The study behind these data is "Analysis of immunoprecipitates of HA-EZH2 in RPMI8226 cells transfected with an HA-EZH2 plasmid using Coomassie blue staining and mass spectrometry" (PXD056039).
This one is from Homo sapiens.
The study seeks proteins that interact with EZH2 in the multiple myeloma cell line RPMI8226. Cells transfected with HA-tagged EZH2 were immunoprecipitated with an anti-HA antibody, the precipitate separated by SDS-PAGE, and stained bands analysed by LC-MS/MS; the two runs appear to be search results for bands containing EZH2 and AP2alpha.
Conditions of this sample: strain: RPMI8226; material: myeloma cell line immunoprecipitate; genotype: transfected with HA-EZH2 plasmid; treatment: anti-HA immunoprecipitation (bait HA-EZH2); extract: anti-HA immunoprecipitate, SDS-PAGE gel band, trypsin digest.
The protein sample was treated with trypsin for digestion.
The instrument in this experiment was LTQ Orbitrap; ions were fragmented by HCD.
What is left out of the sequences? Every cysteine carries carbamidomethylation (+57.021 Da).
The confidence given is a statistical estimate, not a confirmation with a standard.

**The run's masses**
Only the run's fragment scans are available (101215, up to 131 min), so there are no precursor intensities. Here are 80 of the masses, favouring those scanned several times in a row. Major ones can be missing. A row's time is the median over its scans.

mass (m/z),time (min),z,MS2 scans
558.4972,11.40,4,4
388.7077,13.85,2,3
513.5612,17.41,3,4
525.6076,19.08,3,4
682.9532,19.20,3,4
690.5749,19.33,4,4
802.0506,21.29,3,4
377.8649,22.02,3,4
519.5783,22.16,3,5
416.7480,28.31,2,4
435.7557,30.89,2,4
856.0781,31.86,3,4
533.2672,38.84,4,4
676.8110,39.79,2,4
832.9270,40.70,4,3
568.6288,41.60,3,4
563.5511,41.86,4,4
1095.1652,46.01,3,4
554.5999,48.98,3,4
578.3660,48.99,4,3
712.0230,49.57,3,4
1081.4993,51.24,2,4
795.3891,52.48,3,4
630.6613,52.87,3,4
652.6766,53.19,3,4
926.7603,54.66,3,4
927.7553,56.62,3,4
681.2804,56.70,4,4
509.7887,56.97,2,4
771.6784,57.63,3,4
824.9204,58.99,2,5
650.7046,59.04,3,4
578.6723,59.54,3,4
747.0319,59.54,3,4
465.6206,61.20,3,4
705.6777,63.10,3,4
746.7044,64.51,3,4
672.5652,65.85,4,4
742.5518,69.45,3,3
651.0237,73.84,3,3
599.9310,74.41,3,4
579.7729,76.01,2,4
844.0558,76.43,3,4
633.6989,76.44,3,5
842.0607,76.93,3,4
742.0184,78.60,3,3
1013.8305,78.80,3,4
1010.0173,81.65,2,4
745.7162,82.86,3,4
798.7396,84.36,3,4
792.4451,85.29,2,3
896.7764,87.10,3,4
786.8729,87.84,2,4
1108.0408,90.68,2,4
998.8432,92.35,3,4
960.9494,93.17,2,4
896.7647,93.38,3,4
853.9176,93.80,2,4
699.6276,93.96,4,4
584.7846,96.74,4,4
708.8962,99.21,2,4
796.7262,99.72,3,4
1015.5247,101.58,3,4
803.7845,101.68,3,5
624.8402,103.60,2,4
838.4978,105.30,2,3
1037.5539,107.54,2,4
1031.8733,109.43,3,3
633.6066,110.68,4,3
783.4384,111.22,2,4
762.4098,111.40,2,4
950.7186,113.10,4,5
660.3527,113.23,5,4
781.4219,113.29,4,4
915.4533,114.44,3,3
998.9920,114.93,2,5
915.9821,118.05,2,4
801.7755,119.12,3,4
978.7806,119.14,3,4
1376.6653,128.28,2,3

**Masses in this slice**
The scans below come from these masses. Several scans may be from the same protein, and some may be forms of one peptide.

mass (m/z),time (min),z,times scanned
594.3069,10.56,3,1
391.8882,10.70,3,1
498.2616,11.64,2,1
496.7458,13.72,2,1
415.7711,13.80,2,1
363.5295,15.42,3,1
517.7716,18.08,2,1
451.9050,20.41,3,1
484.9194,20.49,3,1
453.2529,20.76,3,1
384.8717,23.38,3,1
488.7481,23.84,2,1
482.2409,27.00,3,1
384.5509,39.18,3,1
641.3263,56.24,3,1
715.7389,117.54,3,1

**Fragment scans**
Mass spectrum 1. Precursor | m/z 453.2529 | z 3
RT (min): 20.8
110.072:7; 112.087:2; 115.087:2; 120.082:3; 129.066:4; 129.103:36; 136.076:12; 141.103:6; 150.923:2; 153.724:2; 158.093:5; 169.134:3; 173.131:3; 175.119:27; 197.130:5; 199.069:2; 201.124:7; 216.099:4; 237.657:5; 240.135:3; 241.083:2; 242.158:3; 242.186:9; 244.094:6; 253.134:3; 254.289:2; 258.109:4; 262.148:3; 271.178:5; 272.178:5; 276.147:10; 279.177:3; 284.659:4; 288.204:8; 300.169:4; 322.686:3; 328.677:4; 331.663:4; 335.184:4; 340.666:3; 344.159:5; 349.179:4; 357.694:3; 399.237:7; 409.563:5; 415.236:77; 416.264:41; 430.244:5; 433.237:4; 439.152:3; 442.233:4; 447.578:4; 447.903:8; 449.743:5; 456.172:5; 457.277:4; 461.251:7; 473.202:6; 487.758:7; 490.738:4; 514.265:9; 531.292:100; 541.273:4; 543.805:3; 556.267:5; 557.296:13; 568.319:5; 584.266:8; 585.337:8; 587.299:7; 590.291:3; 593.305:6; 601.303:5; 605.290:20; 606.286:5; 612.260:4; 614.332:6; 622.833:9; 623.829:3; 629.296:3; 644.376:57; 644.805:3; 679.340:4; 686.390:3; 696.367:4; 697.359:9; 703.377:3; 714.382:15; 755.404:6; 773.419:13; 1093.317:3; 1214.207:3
Rank 1: LKTNQEIDQLR
Reliability: 0.99
Source protein: Progesterone-induced-blocking factor 1 (PIBF1, Q8WXW3)
Marked peaks:
531.292: y4
644.376: y5
416.264: y3
175.119: y1
714.382: b6
773.419: y6
697.359: b6-NH3
622.833: y10^2
514.265: y4-NH3
242.186: b2
585.337: b5
288.204: y2
399.237: y3-NH3
244.094: int. DQ
473.202: int. TNQE
755.404: y6-H2O
271.178: y2-NH3
158.093: y1-NH3
344.159: int. TNQ
696.367: b6-H2O
216.099: int. TN
349.179: b6-NH3^2
258.109: int. QE
447.578: parent-NH3^3
284.659: b5-NH3^2
457.277: b4
442.233: y7-H2O^2
686.390: a6
357.694: b6^2
112.087: imm R-NH3

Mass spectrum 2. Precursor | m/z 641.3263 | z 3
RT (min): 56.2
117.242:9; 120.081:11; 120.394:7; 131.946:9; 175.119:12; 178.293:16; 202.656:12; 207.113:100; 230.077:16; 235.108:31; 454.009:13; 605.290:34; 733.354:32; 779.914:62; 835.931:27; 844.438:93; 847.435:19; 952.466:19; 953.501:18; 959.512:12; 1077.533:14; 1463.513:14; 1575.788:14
Rank 1: SFESERVQLLQEETAR
Reliability: 0.90
Source protein: Progesterone-induced-blocking factor 1 (PIBF1, Q8WXW3)
Marked peaks:
207.113: a2
844.438: y14^2
779.914: y13^2
605.290: y5
733.354: y6
235.108: b2
835.931: y14-NH3^2
1575.788: b13
959.512: y8
175.119: y1
120.081: imm F

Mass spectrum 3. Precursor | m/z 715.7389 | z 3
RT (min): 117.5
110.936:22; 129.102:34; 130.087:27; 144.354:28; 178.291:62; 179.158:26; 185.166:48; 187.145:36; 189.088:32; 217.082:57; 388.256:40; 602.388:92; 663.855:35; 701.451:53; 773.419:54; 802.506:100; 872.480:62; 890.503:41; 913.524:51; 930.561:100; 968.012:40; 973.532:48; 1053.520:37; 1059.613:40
Rank 1: SELSKEVVTLEQTVTLLQK
Reliability: 0.99
Source protein: Progesterone-induced-blocking factor 1 (PIBF1, Q8WXW3)
Marked peaks:
930.561: y8
802.506: y7
602.388: y5
872.480: b8
217.082: b2
773.419: b7
701.451: y6
913.524: y8-NH3
973.532: b9
1059.613: y9
388.256: y3
663.855: b12-NH3^2
129.102: y1-H2O
189.088: a2
130.087: y1-NH3

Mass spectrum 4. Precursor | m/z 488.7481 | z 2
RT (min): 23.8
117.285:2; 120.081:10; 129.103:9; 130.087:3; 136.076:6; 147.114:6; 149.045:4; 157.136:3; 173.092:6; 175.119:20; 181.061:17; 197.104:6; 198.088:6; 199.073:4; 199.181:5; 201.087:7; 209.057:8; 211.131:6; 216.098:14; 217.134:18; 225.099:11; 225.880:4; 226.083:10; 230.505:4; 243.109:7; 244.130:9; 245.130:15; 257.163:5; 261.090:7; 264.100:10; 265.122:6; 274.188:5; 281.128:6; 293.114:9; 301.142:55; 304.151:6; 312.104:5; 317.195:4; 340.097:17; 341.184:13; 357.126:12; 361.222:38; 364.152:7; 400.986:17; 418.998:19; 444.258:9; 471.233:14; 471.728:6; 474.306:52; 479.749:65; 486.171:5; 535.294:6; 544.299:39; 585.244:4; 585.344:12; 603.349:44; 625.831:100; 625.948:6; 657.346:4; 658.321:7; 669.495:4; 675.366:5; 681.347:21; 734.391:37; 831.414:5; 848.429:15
Rank 1: QNMELSVR
Reliability: 0.99
Source protein: Progesterone-induced-blocking factor 1 (PIBF1, Q8WXW3)
Marked peaks:
479.749: parent-H2O^2
474.306: y4
603.349: y5
361.222: y3
734.391: y6
175.119: y1
848.429: y7
357.126: b3-NH3
585.344: y5-H2O
225.099: b2-H2O
226.083: b2-NH3
243.109: b2
486.171: b4-NH3
274.188: y2
831.414: y7-NH3
257.163: y2-NH3

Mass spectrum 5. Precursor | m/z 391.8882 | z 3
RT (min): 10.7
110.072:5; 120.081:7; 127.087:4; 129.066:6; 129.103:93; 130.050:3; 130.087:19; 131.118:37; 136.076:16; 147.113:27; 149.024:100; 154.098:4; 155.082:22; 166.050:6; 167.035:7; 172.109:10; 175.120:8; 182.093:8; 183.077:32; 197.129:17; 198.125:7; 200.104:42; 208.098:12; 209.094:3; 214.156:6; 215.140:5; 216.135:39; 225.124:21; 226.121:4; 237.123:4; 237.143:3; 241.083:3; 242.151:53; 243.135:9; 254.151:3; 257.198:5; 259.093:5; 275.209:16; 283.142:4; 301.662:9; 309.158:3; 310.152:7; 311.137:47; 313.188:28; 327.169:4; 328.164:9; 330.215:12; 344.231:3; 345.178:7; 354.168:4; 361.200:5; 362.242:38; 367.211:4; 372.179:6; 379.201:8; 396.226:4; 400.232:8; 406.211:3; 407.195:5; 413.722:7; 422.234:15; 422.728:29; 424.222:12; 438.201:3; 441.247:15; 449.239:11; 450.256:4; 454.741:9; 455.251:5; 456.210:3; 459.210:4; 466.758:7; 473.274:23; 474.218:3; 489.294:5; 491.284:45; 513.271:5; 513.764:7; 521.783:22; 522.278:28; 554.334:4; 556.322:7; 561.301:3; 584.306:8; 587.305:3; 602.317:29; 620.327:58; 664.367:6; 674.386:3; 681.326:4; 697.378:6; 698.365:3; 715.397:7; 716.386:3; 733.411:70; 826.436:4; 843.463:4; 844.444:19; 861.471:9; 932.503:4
Rank 1: LQAQLEESKK
Reliability: 0.99
Source protein: Progesterone-induced-blocking factor 1 (PIBF1, Q8WXW3)
Marked peaks:
129.103: y1-H2O
733.411: y6
620.327: y5
242.151: b2
491.284: y4
200.104: int. QA
216.135: int. SK
362.242: y3
422.728: y7-NH3^2
602.317: y5-H2O
313.188: b3
522.278: y9-NH3^2
147.113: y1
473.274: y4-H2O
521.783: y9-H2O^2
225.124: b2-NH3
844.444: y7-NH3
130.087: y1-NH3
275.209: y2
422.234: y7-H2O^2
441.247: b4
424.222: b4-NH3
172.109: int. QA-CO
243.135: int. LE
861.471: y7
328.164: int. QAQ
301.662: y5-H2O^2
198.125: int. SK-H2O
345.178: int. ESK
715.397: y6-H2O
466.758: y8^2
214.156: a2
372.179: int. LEE
259.093: int. EE
257.198: y2-H2O
215.140: int. LE-CO
354.168: int. LEE-H2O
327.169: int. ESK-H2O
932.503: y8
459.210: int. LEES
367.211: y6^2
554.334: b5
843.463: y7-H2O
344.231: y3-H2O
237.143: y4-H2O^2
241.083: int. EE-H2O
474.218: int. EESK
716.386: y6-NH3

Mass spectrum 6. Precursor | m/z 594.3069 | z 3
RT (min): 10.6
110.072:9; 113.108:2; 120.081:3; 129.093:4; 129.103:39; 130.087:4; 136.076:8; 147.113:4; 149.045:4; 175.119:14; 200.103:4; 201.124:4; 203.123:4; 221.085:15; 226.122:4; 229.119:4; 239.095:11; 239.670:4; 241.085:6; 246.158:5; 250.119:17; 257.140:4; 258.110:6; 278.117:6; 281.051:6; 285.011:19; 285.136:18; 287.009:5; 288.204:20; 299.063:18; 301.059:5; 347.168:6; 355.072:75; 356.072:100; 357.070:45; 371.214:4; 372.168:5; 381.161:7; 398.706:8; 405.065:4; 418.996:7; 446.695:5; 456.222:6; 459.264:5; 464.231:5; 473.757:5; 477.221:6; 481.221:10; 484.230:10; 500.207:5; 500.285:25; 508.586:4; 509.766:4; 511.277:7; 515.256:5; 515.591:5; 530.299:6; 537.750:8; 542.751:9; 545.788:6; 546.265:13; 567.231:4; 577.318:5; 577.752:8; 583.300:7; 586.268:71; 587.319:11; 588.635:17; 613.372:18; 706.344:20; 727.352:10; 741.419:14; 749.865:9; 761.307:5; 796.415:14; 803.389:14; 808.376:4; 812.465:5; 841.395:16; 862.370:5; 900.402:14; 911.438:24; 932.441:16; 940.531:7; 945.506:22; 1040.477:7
Rank 1: RITELQAQNSEHQAR
Reliability: 0.99
Source protein: Progesterone-induced-blocking factor 1 (PIBF1, Q8WXW3)
Marked peaks:
500.285: b4
613.372: b5
588.635: parent-NH3^3
841.395: y7
741.419: b6
175.119: y1
727.352: y6
110.072: imm H
1040.477: y9
511.277: y4
940.531: b8
246.158: y2
812.465: b7
371.214: b6^2

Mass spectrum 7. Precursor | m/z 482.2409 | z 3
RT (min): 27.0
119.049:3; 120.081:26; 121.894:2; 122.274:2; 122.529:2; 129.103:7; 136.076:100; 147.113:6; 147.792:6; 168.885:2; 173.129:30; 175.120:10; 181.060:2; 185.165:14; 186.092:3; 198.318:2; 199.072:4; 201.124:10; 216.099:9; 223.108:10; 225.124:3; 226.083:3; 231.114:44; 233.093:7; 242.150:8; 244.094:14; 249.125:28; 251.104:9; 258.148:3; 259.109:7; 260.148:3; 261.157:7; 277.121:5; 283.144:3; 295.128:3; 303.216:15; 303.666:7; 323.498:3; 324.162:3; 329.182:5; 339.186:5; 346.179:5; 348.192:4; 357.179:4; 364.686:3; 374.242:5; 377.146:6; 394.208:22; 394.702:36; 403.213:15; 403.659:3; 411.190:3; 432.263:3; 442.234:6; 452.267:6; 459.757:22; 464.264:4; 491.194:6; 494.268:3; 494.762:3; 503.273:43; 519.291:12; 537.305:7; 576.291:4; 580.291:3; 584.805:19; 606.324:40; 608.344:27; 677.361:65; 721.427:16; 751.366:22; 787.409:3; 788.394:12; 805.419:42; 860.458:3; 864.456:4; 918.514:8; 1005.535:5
Rank 1: EFYSLQASSEKR
Reliability: 0.99
Source protein: Progesterone-induced-blocking factor 1 (PIBF1, Q8WXW3)
Marked peaks:
136.076: imm Y
677.361: y6
503.273: y9^2
805.419: y7
606.324: y5
394.702: y7-NH3^2
173.129: int. SL-CO
249.125: a2
120.081: imm F
394.208: y7-H2O^2
459.757: y8^2
584.805: y10^2
303.216: y2
403.213: y7^2
788.394: y7-NH3
519.291: y4
223.108: int. YS-CO
175.120: y1
201.124: int. SL
251.104: int. YS
918.514: y8
242.150: int. LQ
233.093: int. YS-H2O
303.666: y5^2
259.109: b2-H2O
339.186: y6^2
329.182: int. SLQ
1005.535: y9
277.121: b2
576.291: y10-NH3^2
432.263: y3
787.409: y7-H2O
494.268: y9-H2O^2
494.762: y9-NH3^2
260.148: y4^2
258.148: int. EK
Apparently also in the isolation window: NEIAYLNK, charge 2, m/z 482.76; its peaks: y1 147.113, b2 244.094, y2 261.157, b3 357.179, y3 374.242, y4 537.305, y5 608.344, y6 721.427

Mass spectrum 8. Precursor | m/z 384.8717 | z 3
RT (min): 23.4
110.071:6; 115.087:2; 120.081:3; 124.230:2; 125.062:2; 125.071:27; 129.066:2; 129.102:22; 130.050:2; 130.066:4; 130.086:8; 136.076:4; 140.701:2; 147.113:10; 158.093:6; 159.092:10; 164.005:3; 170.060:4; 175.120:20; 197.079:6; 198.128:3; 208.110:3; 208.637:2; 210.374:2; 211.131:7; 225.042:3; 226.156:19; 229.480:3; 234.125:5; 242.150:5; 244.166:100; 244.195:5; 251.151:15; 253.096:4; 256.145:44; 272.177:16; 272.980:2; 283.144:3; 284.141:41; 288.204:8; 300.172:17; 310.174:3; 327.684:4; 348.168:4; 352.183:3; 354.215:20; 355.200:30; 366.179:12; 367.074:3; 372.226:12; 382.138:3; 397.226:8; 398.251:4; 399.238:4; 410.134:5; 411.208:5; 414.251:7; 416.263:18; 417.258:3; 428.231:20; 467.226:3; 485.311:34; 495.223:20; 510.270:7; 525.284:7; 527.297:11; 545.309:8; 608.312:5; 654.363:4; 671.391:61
Rank 1: LHDELEQIR
Reliability: 0.99
Source protein: Progesterone-induced-blocking factor 1 (PIBF1, Q8WXW3)
Marked peaks:
175.120: y1
495.223: b4
416.263: y3
251.151: b2
366.179: b3
527.297: y4-H2O
288.204: y2
545.309: y4
110.071: imm H
158.093: y1-NH3
608.312: b5
399.238: y3-NH3
348.168: b3-H2O
398.251: y3-H2O
467.226: a4
208.637: y3^2

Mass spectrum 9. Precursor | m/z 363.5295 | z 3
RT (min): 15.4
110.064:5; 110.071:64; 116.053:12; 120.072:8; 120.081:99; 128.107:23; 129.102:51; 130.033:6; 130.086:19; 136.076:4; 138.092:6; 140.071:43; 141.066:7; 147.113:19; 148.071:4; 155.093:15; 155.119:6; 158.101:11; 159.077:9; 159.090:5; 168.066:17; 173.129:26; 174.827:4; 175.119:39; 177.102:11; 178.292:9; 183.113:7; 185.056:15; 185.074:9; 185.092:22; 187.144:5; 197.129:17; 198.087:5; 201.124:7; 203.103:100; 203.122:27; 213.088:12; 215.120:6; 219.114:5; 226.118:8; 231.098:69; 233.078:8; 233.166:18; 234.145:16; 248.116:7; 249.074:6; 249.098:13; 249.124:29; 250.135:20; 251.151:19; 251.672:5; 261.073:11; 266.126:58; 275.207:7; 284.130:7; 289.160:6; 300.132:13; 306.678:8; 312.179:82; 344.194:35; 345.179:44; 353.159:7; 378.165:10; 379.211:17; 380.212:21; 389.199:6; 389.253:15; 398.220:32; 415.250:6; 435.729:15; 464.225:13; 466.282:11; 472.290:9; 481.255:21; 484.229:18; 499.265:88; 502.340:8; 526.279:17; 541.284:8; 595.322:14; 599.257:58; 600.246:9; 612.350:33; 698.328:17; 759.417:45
Rank 1: VTEFLHQSK
Reliability: 0.99
Source protein: Progesterone-induced-blocking factor 1 (PIBF1, Q8WXW3)
Marked peaks:
120.081: imm F
499.265: y4
110.071: imm H
129.102: y1-H2O
759.417: y6
345.179: y3-NH3
344.194: y3-H2O
612.350: y5
398.220: int. FLH
173.129: a2
380.212: y6^2
481.255: y4-H2O
250.135: y4^2
147.113: y1
130.086: y1-NH3
526.279: int. FLHQ
379.211: int. LHQ
234.145: y2
435.729: y7-H2O^2
595.322: y5-NH3
378.165: int. TEF
306.678: y5^2
201.124: b2
183.113: b2-H2O
353.159: int. HQS

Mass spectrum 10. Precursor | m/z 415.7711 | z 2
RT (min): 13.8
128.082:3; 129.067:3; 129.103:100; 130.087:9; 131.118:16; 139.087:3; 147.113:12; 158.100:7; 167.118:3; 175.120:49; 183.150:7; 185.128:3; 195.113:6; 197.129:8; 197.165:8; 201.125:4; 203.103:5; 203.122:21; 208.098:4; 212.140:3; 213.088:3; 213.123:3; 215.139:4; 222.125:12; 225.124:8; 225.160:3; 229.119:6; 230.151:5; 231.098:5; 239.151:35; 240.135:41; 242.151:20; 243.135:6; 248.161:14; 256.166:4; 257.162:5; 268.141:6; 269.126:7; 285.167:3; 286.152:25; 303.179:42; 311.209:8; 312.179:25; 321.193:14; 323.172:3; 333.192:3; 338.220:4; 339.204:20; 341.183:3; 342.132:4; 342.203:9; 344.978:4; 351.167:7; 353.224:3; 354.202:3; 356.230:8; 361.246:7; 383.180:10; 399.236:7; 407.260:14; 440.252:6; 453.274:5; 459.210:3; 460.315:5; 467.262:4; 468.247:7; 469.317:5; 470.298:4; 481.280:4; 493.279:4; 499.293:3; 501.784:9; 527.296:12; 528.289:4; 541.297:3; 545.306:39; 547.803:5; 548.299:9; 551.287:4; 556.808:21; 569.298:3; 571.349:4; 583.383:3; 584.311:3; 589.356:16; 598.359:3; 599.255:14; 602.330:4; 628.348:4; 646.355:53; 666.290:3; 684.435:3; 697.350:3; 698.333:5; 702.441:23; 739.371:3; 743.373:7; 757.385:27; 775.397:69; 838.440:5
Rank 1: KLEVLTK
Reliability: 0.90
Source protein: Progesterone-induced-blocking factor 1 (PIBF1, Q8WXW3)
Marked peaks:
129.103: y1-H2O
702.441: y6
589.356: y5
407.260: parent-NH3^2
248.161: y2
147.113: y1
130.087: y1-NH3
361.246: y3
230.151: y2-H2O
453.274: b4-NH3
460.315: y4
571.349: y5-H2O
470.298: b4
583.383: b5
354.202: b3-NH3
684.435: b6
225.160: b2-NH3
Apparently also in the isolation window: LQKVETEIQR, charge 3, m/z 415.24; its peaks: y1 175.120, b2 242.151, y2 303.179, b4 469.317, y4 545.306, b5 598.359, y5 646.355, y6 775.397

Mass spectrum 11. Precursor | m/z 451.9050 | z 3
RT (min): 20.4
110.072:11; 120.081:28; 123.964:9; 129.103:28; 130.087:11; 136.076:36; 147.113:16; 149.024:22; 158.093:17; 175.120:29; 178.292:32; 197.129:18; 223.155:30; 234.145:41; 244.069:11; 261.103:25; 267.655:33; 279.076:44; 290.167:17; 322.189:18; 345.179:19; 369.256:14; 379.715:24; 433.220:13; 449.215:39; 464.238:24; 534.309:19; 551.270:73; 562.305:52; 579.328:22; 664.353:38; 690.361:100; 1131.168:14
Rank 1: YRELQLSTESK
Reliability: 0.99
Source protein: Progesterone-induced-blocking factor 1 (PIBF1, Q8WXW3)
Marked peaks:
690.361: b5
551.270: y5
562.305: b4
234.145: y2
449.215: b3
664.353: y6
136.076: imm Y
129.103: y1-H2O
464.238: y4
345.179: y3-H2O
534.309: a4
147.113: y1
130.087: y1-NH3

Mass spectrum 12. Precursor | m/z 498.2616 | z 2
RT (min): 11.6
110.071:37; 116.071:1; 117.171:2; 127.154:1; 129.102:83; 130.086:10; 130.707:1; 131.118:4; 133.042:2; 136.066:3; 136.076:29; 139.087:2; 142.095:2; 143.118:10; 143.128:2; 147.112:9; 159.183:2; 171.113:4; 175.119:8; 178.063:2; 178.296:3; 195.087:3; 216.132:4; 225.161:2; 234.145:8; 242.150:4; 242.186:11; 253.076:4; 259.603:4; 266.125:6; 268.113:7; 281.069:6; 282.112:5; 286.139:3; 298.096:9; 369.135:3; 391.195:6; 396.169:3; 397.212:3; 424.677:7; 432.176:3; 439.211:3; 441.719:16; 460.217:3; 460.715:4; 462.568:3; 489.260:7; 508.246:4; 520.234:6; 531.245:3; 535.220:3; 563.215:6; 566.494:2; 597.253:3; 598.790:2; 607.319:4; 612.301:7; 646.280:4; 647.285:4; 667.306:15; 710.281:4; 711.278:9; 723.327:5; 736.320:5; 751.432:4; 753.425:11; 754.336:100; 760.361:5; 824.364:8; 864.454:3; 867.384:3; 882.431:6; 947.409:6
Rank 1: LKSFESER
Reliability: 0.99
Source protein: Progesterone-induced-blocking factor 1 (PIBF1, Q8WXW3)
Marked peaks:
754.336: y6
441.719: y7^2
667.306: y5
242.186: b2
175.119: y1
489.260: parent-H2O^2
520.234: y4
391.195: y3
882.431: y7
736.320: y6-H2O
225.161: b2-NH3

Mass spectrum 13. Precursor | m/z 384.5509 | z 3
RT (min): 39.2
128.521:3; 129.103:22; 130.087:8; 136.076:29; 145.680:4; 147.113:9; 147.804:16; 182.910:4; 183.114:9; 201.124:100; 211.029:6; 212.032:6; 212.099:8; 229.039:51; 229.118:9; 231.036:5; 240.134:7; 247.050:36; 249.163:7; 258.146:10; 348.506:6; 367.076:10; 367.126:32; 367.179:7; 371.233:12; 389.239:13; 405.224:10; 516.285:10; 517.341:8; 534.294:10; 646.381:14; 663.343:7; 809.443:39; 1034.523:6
Rank 1: LDIYEKLEK selected as M+1
Reliability: 0.99
Source protein: Progesterone-induced-blocking factor 1 (PIBF1, Q8WXW3)
Marked peaks:
201.124: a2
809.443: y6
136.076: imm Y
129.103: y1-H2O
646.381: y5
389.239: y3
371.233: y3-H2O
405.224: y6^2
534.294: int. IYEK
258.146: y2-H2O
147.113: y1
229.118: b2
517.341: y4
130.087: y1-NH3

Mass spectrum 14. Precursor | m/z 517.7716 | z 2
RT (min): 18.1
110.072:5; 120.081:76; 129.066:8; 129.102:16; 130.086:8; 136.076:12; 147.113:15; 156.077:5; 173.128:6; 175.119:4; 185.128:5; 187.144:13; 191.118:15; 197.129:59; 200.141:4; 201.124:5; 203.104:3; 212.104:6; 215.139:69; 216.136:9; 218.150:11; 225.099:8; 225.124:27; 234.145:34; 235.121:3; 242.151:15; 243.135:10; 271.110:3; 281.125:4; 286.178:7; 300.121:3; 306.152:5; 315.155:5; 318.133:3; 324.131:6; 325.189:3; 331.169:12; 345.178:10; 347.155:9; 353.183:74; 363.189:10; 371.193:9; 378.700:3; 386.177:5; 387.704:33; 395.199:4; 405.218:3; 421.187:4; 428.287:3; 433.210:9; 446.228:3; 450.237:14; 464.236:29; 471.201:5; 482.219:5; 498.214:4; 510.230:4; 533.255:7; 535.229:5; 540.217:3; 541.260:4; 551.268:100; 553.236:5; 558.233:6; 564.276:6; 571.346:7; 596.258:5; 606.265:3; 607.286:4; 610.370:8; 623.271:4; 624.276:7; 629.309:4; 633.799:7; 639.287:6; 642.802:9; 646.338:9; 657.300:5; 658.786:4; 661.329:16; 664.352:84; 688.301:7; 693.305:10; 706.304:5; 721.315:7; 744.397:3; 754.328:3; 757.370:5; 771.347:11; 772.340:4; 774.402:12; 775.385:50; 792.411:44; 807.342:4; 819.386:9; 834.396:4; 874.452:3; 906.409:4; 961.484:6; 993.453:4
Compared with scan 11, the neutral mass is about 319.16 Da lighter. The peaks in common include scan 11's y1, y2, y4, y5 and y6. Shifted by that mass: scan 11's b4 to 243.135 (b2 here), b5 to 371.193 (b3 here).
Rank 1: ELQLSTESK
Reliability: 0.99
Source protein: Progesterone-induced-blocking factor 1 (PIBF1, Q8WXW3)
Marked peaks:
551.268: y5
664.352: y6
353.183: b3-H2O
215.139: a2
775.385: y7-NH3
792.411: y7
234.145: y2
387.704: y7-H2O^2
464.236: y4
225.124: b2-H2O
129.102: y1-H2O
242.151: int. LQ
147.113: y1
774.402: y7-H2O
345.178: y3-H2O
363.189: y3
243.135: b2
371.193: b3
216.136: y2-H2O
646.338: y6-H2O
130.086: y1-NH3
533.255: y5-H2O
173.128: int. LS-CO
201.124: int. LS
300.121: int. STE-H2O
446.228: y4-H2O
318.133: int. STE

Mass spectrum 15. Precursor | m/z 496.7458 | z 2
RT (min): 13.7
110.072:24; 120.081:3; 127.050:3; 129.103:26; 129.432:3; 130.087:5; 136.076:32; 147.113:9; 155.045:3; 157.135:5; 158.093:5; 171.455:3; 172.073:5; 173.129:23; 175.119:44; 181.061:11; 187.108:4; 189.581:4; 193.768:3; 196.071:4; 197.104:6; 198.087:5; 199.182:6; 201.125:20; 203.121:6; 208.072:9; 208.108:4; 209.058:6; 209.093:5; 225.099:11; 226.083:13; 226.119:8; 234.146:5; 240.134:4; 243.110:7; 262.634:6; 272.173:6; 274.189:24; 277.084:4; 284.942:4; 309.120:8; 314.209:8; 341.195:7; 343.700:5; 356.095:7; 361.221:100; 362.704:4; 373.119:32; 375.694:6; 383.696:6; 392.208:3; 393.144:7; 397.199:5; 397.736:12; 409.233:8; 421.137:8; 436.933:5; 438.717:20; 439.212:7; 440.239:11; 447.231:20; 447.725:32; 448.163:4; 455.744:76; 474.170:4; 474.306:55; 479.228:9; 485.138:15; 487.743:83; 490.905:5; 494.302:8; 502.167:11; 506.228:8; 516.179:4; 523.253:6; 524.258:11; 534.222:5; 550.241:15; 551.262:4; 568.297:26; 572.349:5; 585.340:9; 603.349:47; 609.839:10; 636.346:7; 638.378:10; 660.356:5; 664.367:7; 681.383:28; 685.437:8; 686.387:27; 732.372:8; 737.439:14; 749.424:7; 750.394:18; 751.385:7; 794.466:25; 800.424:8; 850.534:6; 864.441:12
Against scan 4, this peptide measures about 16.00 Da heavier. Recurring here: scan 4's b2, y1, y2, y3, y4 and y5. Shifted by that mass: that scan's y6 to 750.394.
Rank 1: QNM[Oxidation]ELSVR
Reliability: 0.99
Source protein: Progesterone-induced-blocking factor 1 (PIBF1, Q8WXW3)
Marked peaks:
361.221: y3
487.743: parent-H2O^2
474.306: y4
603.349: y5
175.119: y1
373.119: b3-NH3
686.387: y6-CH4SO
274.189: y2
750.394: y6
226.083: b2-NH3
502.167: b4-NH3
225.099: b2-H2O
585.340: y5-H2O
732.372: y6-H2O
243.110: b2
375.694: y6^2
343.700: y6-CH4SO^2
158.093: y1-NH3

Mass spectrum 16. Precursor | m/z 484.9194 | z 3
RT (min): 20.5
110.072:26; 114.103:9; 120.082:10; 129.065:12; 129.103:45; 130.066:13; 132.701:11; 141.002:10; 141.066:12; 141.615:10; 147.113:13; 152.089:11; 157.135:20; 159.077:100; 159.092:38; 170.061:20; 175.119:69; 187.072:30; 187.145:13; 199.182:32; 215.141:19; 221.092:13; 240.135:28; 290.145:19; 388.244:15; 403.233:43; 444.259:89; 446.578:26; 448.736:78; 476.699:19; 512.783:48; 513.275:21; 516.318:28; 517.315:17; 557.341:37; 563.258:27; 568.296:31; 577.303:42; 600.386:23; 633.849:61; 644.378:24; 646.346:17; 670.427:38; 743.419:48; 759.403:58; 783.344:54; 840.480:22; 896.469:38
Rank 1: DALEKHDQLLDR
Reliability: 0.99
Source protein: Progesterone-induced-blocking factor 1 (PIBF1, Q8WXW3)
Marked peaks:
159.077: a2
448.736: y7^2
175.119: y1
633.849: y10^2
759.403: y6
512.783: y8^2
403.233: y3
577.303: y9^2
896.469: y7
568.296: y9-H2O^2
187.072: b2
516.318: y4
446.578: y11^3
110.072: imm H
644.378: y5
290.145: y2

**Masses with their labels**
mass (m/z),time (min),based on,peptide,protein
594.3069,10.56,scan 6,RITELQAQNSEHQAR,PIBF1
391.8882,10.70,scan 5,LQAQLEESKK,PIBF1
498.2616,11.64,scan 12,LKSFESER,PIBF1
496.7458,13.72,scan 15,QNM[Oxidation]ELSVR,PIBF1
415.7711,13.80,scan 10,KLEVLTK,PIBF1
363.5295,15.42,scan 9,VTEFLHQSK,PIBF1
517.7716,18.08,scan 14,ELQLSTESK,PIBF1
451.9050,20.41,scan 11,YRELQLSTESK,PIBF1
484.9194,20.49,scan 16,DALEKHDQLLDR,PIBF1
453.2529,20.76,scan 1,LKTNQEIDQLR,PIBF1
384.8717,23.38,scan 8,LHDELEQIR,PIBF1
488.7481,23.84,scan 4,QNMELSVR,PIBF1
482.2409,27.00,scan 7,EFYSLQASSEKR,PIBF1
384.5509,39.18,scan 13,LDIYEKLEK selected as M+1,PIBF1
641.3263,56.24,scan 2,SFESERVQLLQEETAR,PIBF1
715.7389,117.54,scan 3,SELSKEVVTLEQTVTLLQK,PIBF1

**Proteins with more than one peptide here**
- Scans 1, 2, 3, 4, 5, 6, 7, 8, 9, 10, 11, 12, 13, 14, 15 and 16: 15 peptides of Progesterone-induced-blocking factor 1 (PIBF1, Q8WXW3). These scans cover residues 300-318, 326-333, 344-353, 377-396, 430-479 and 494-535 of its 757 residues.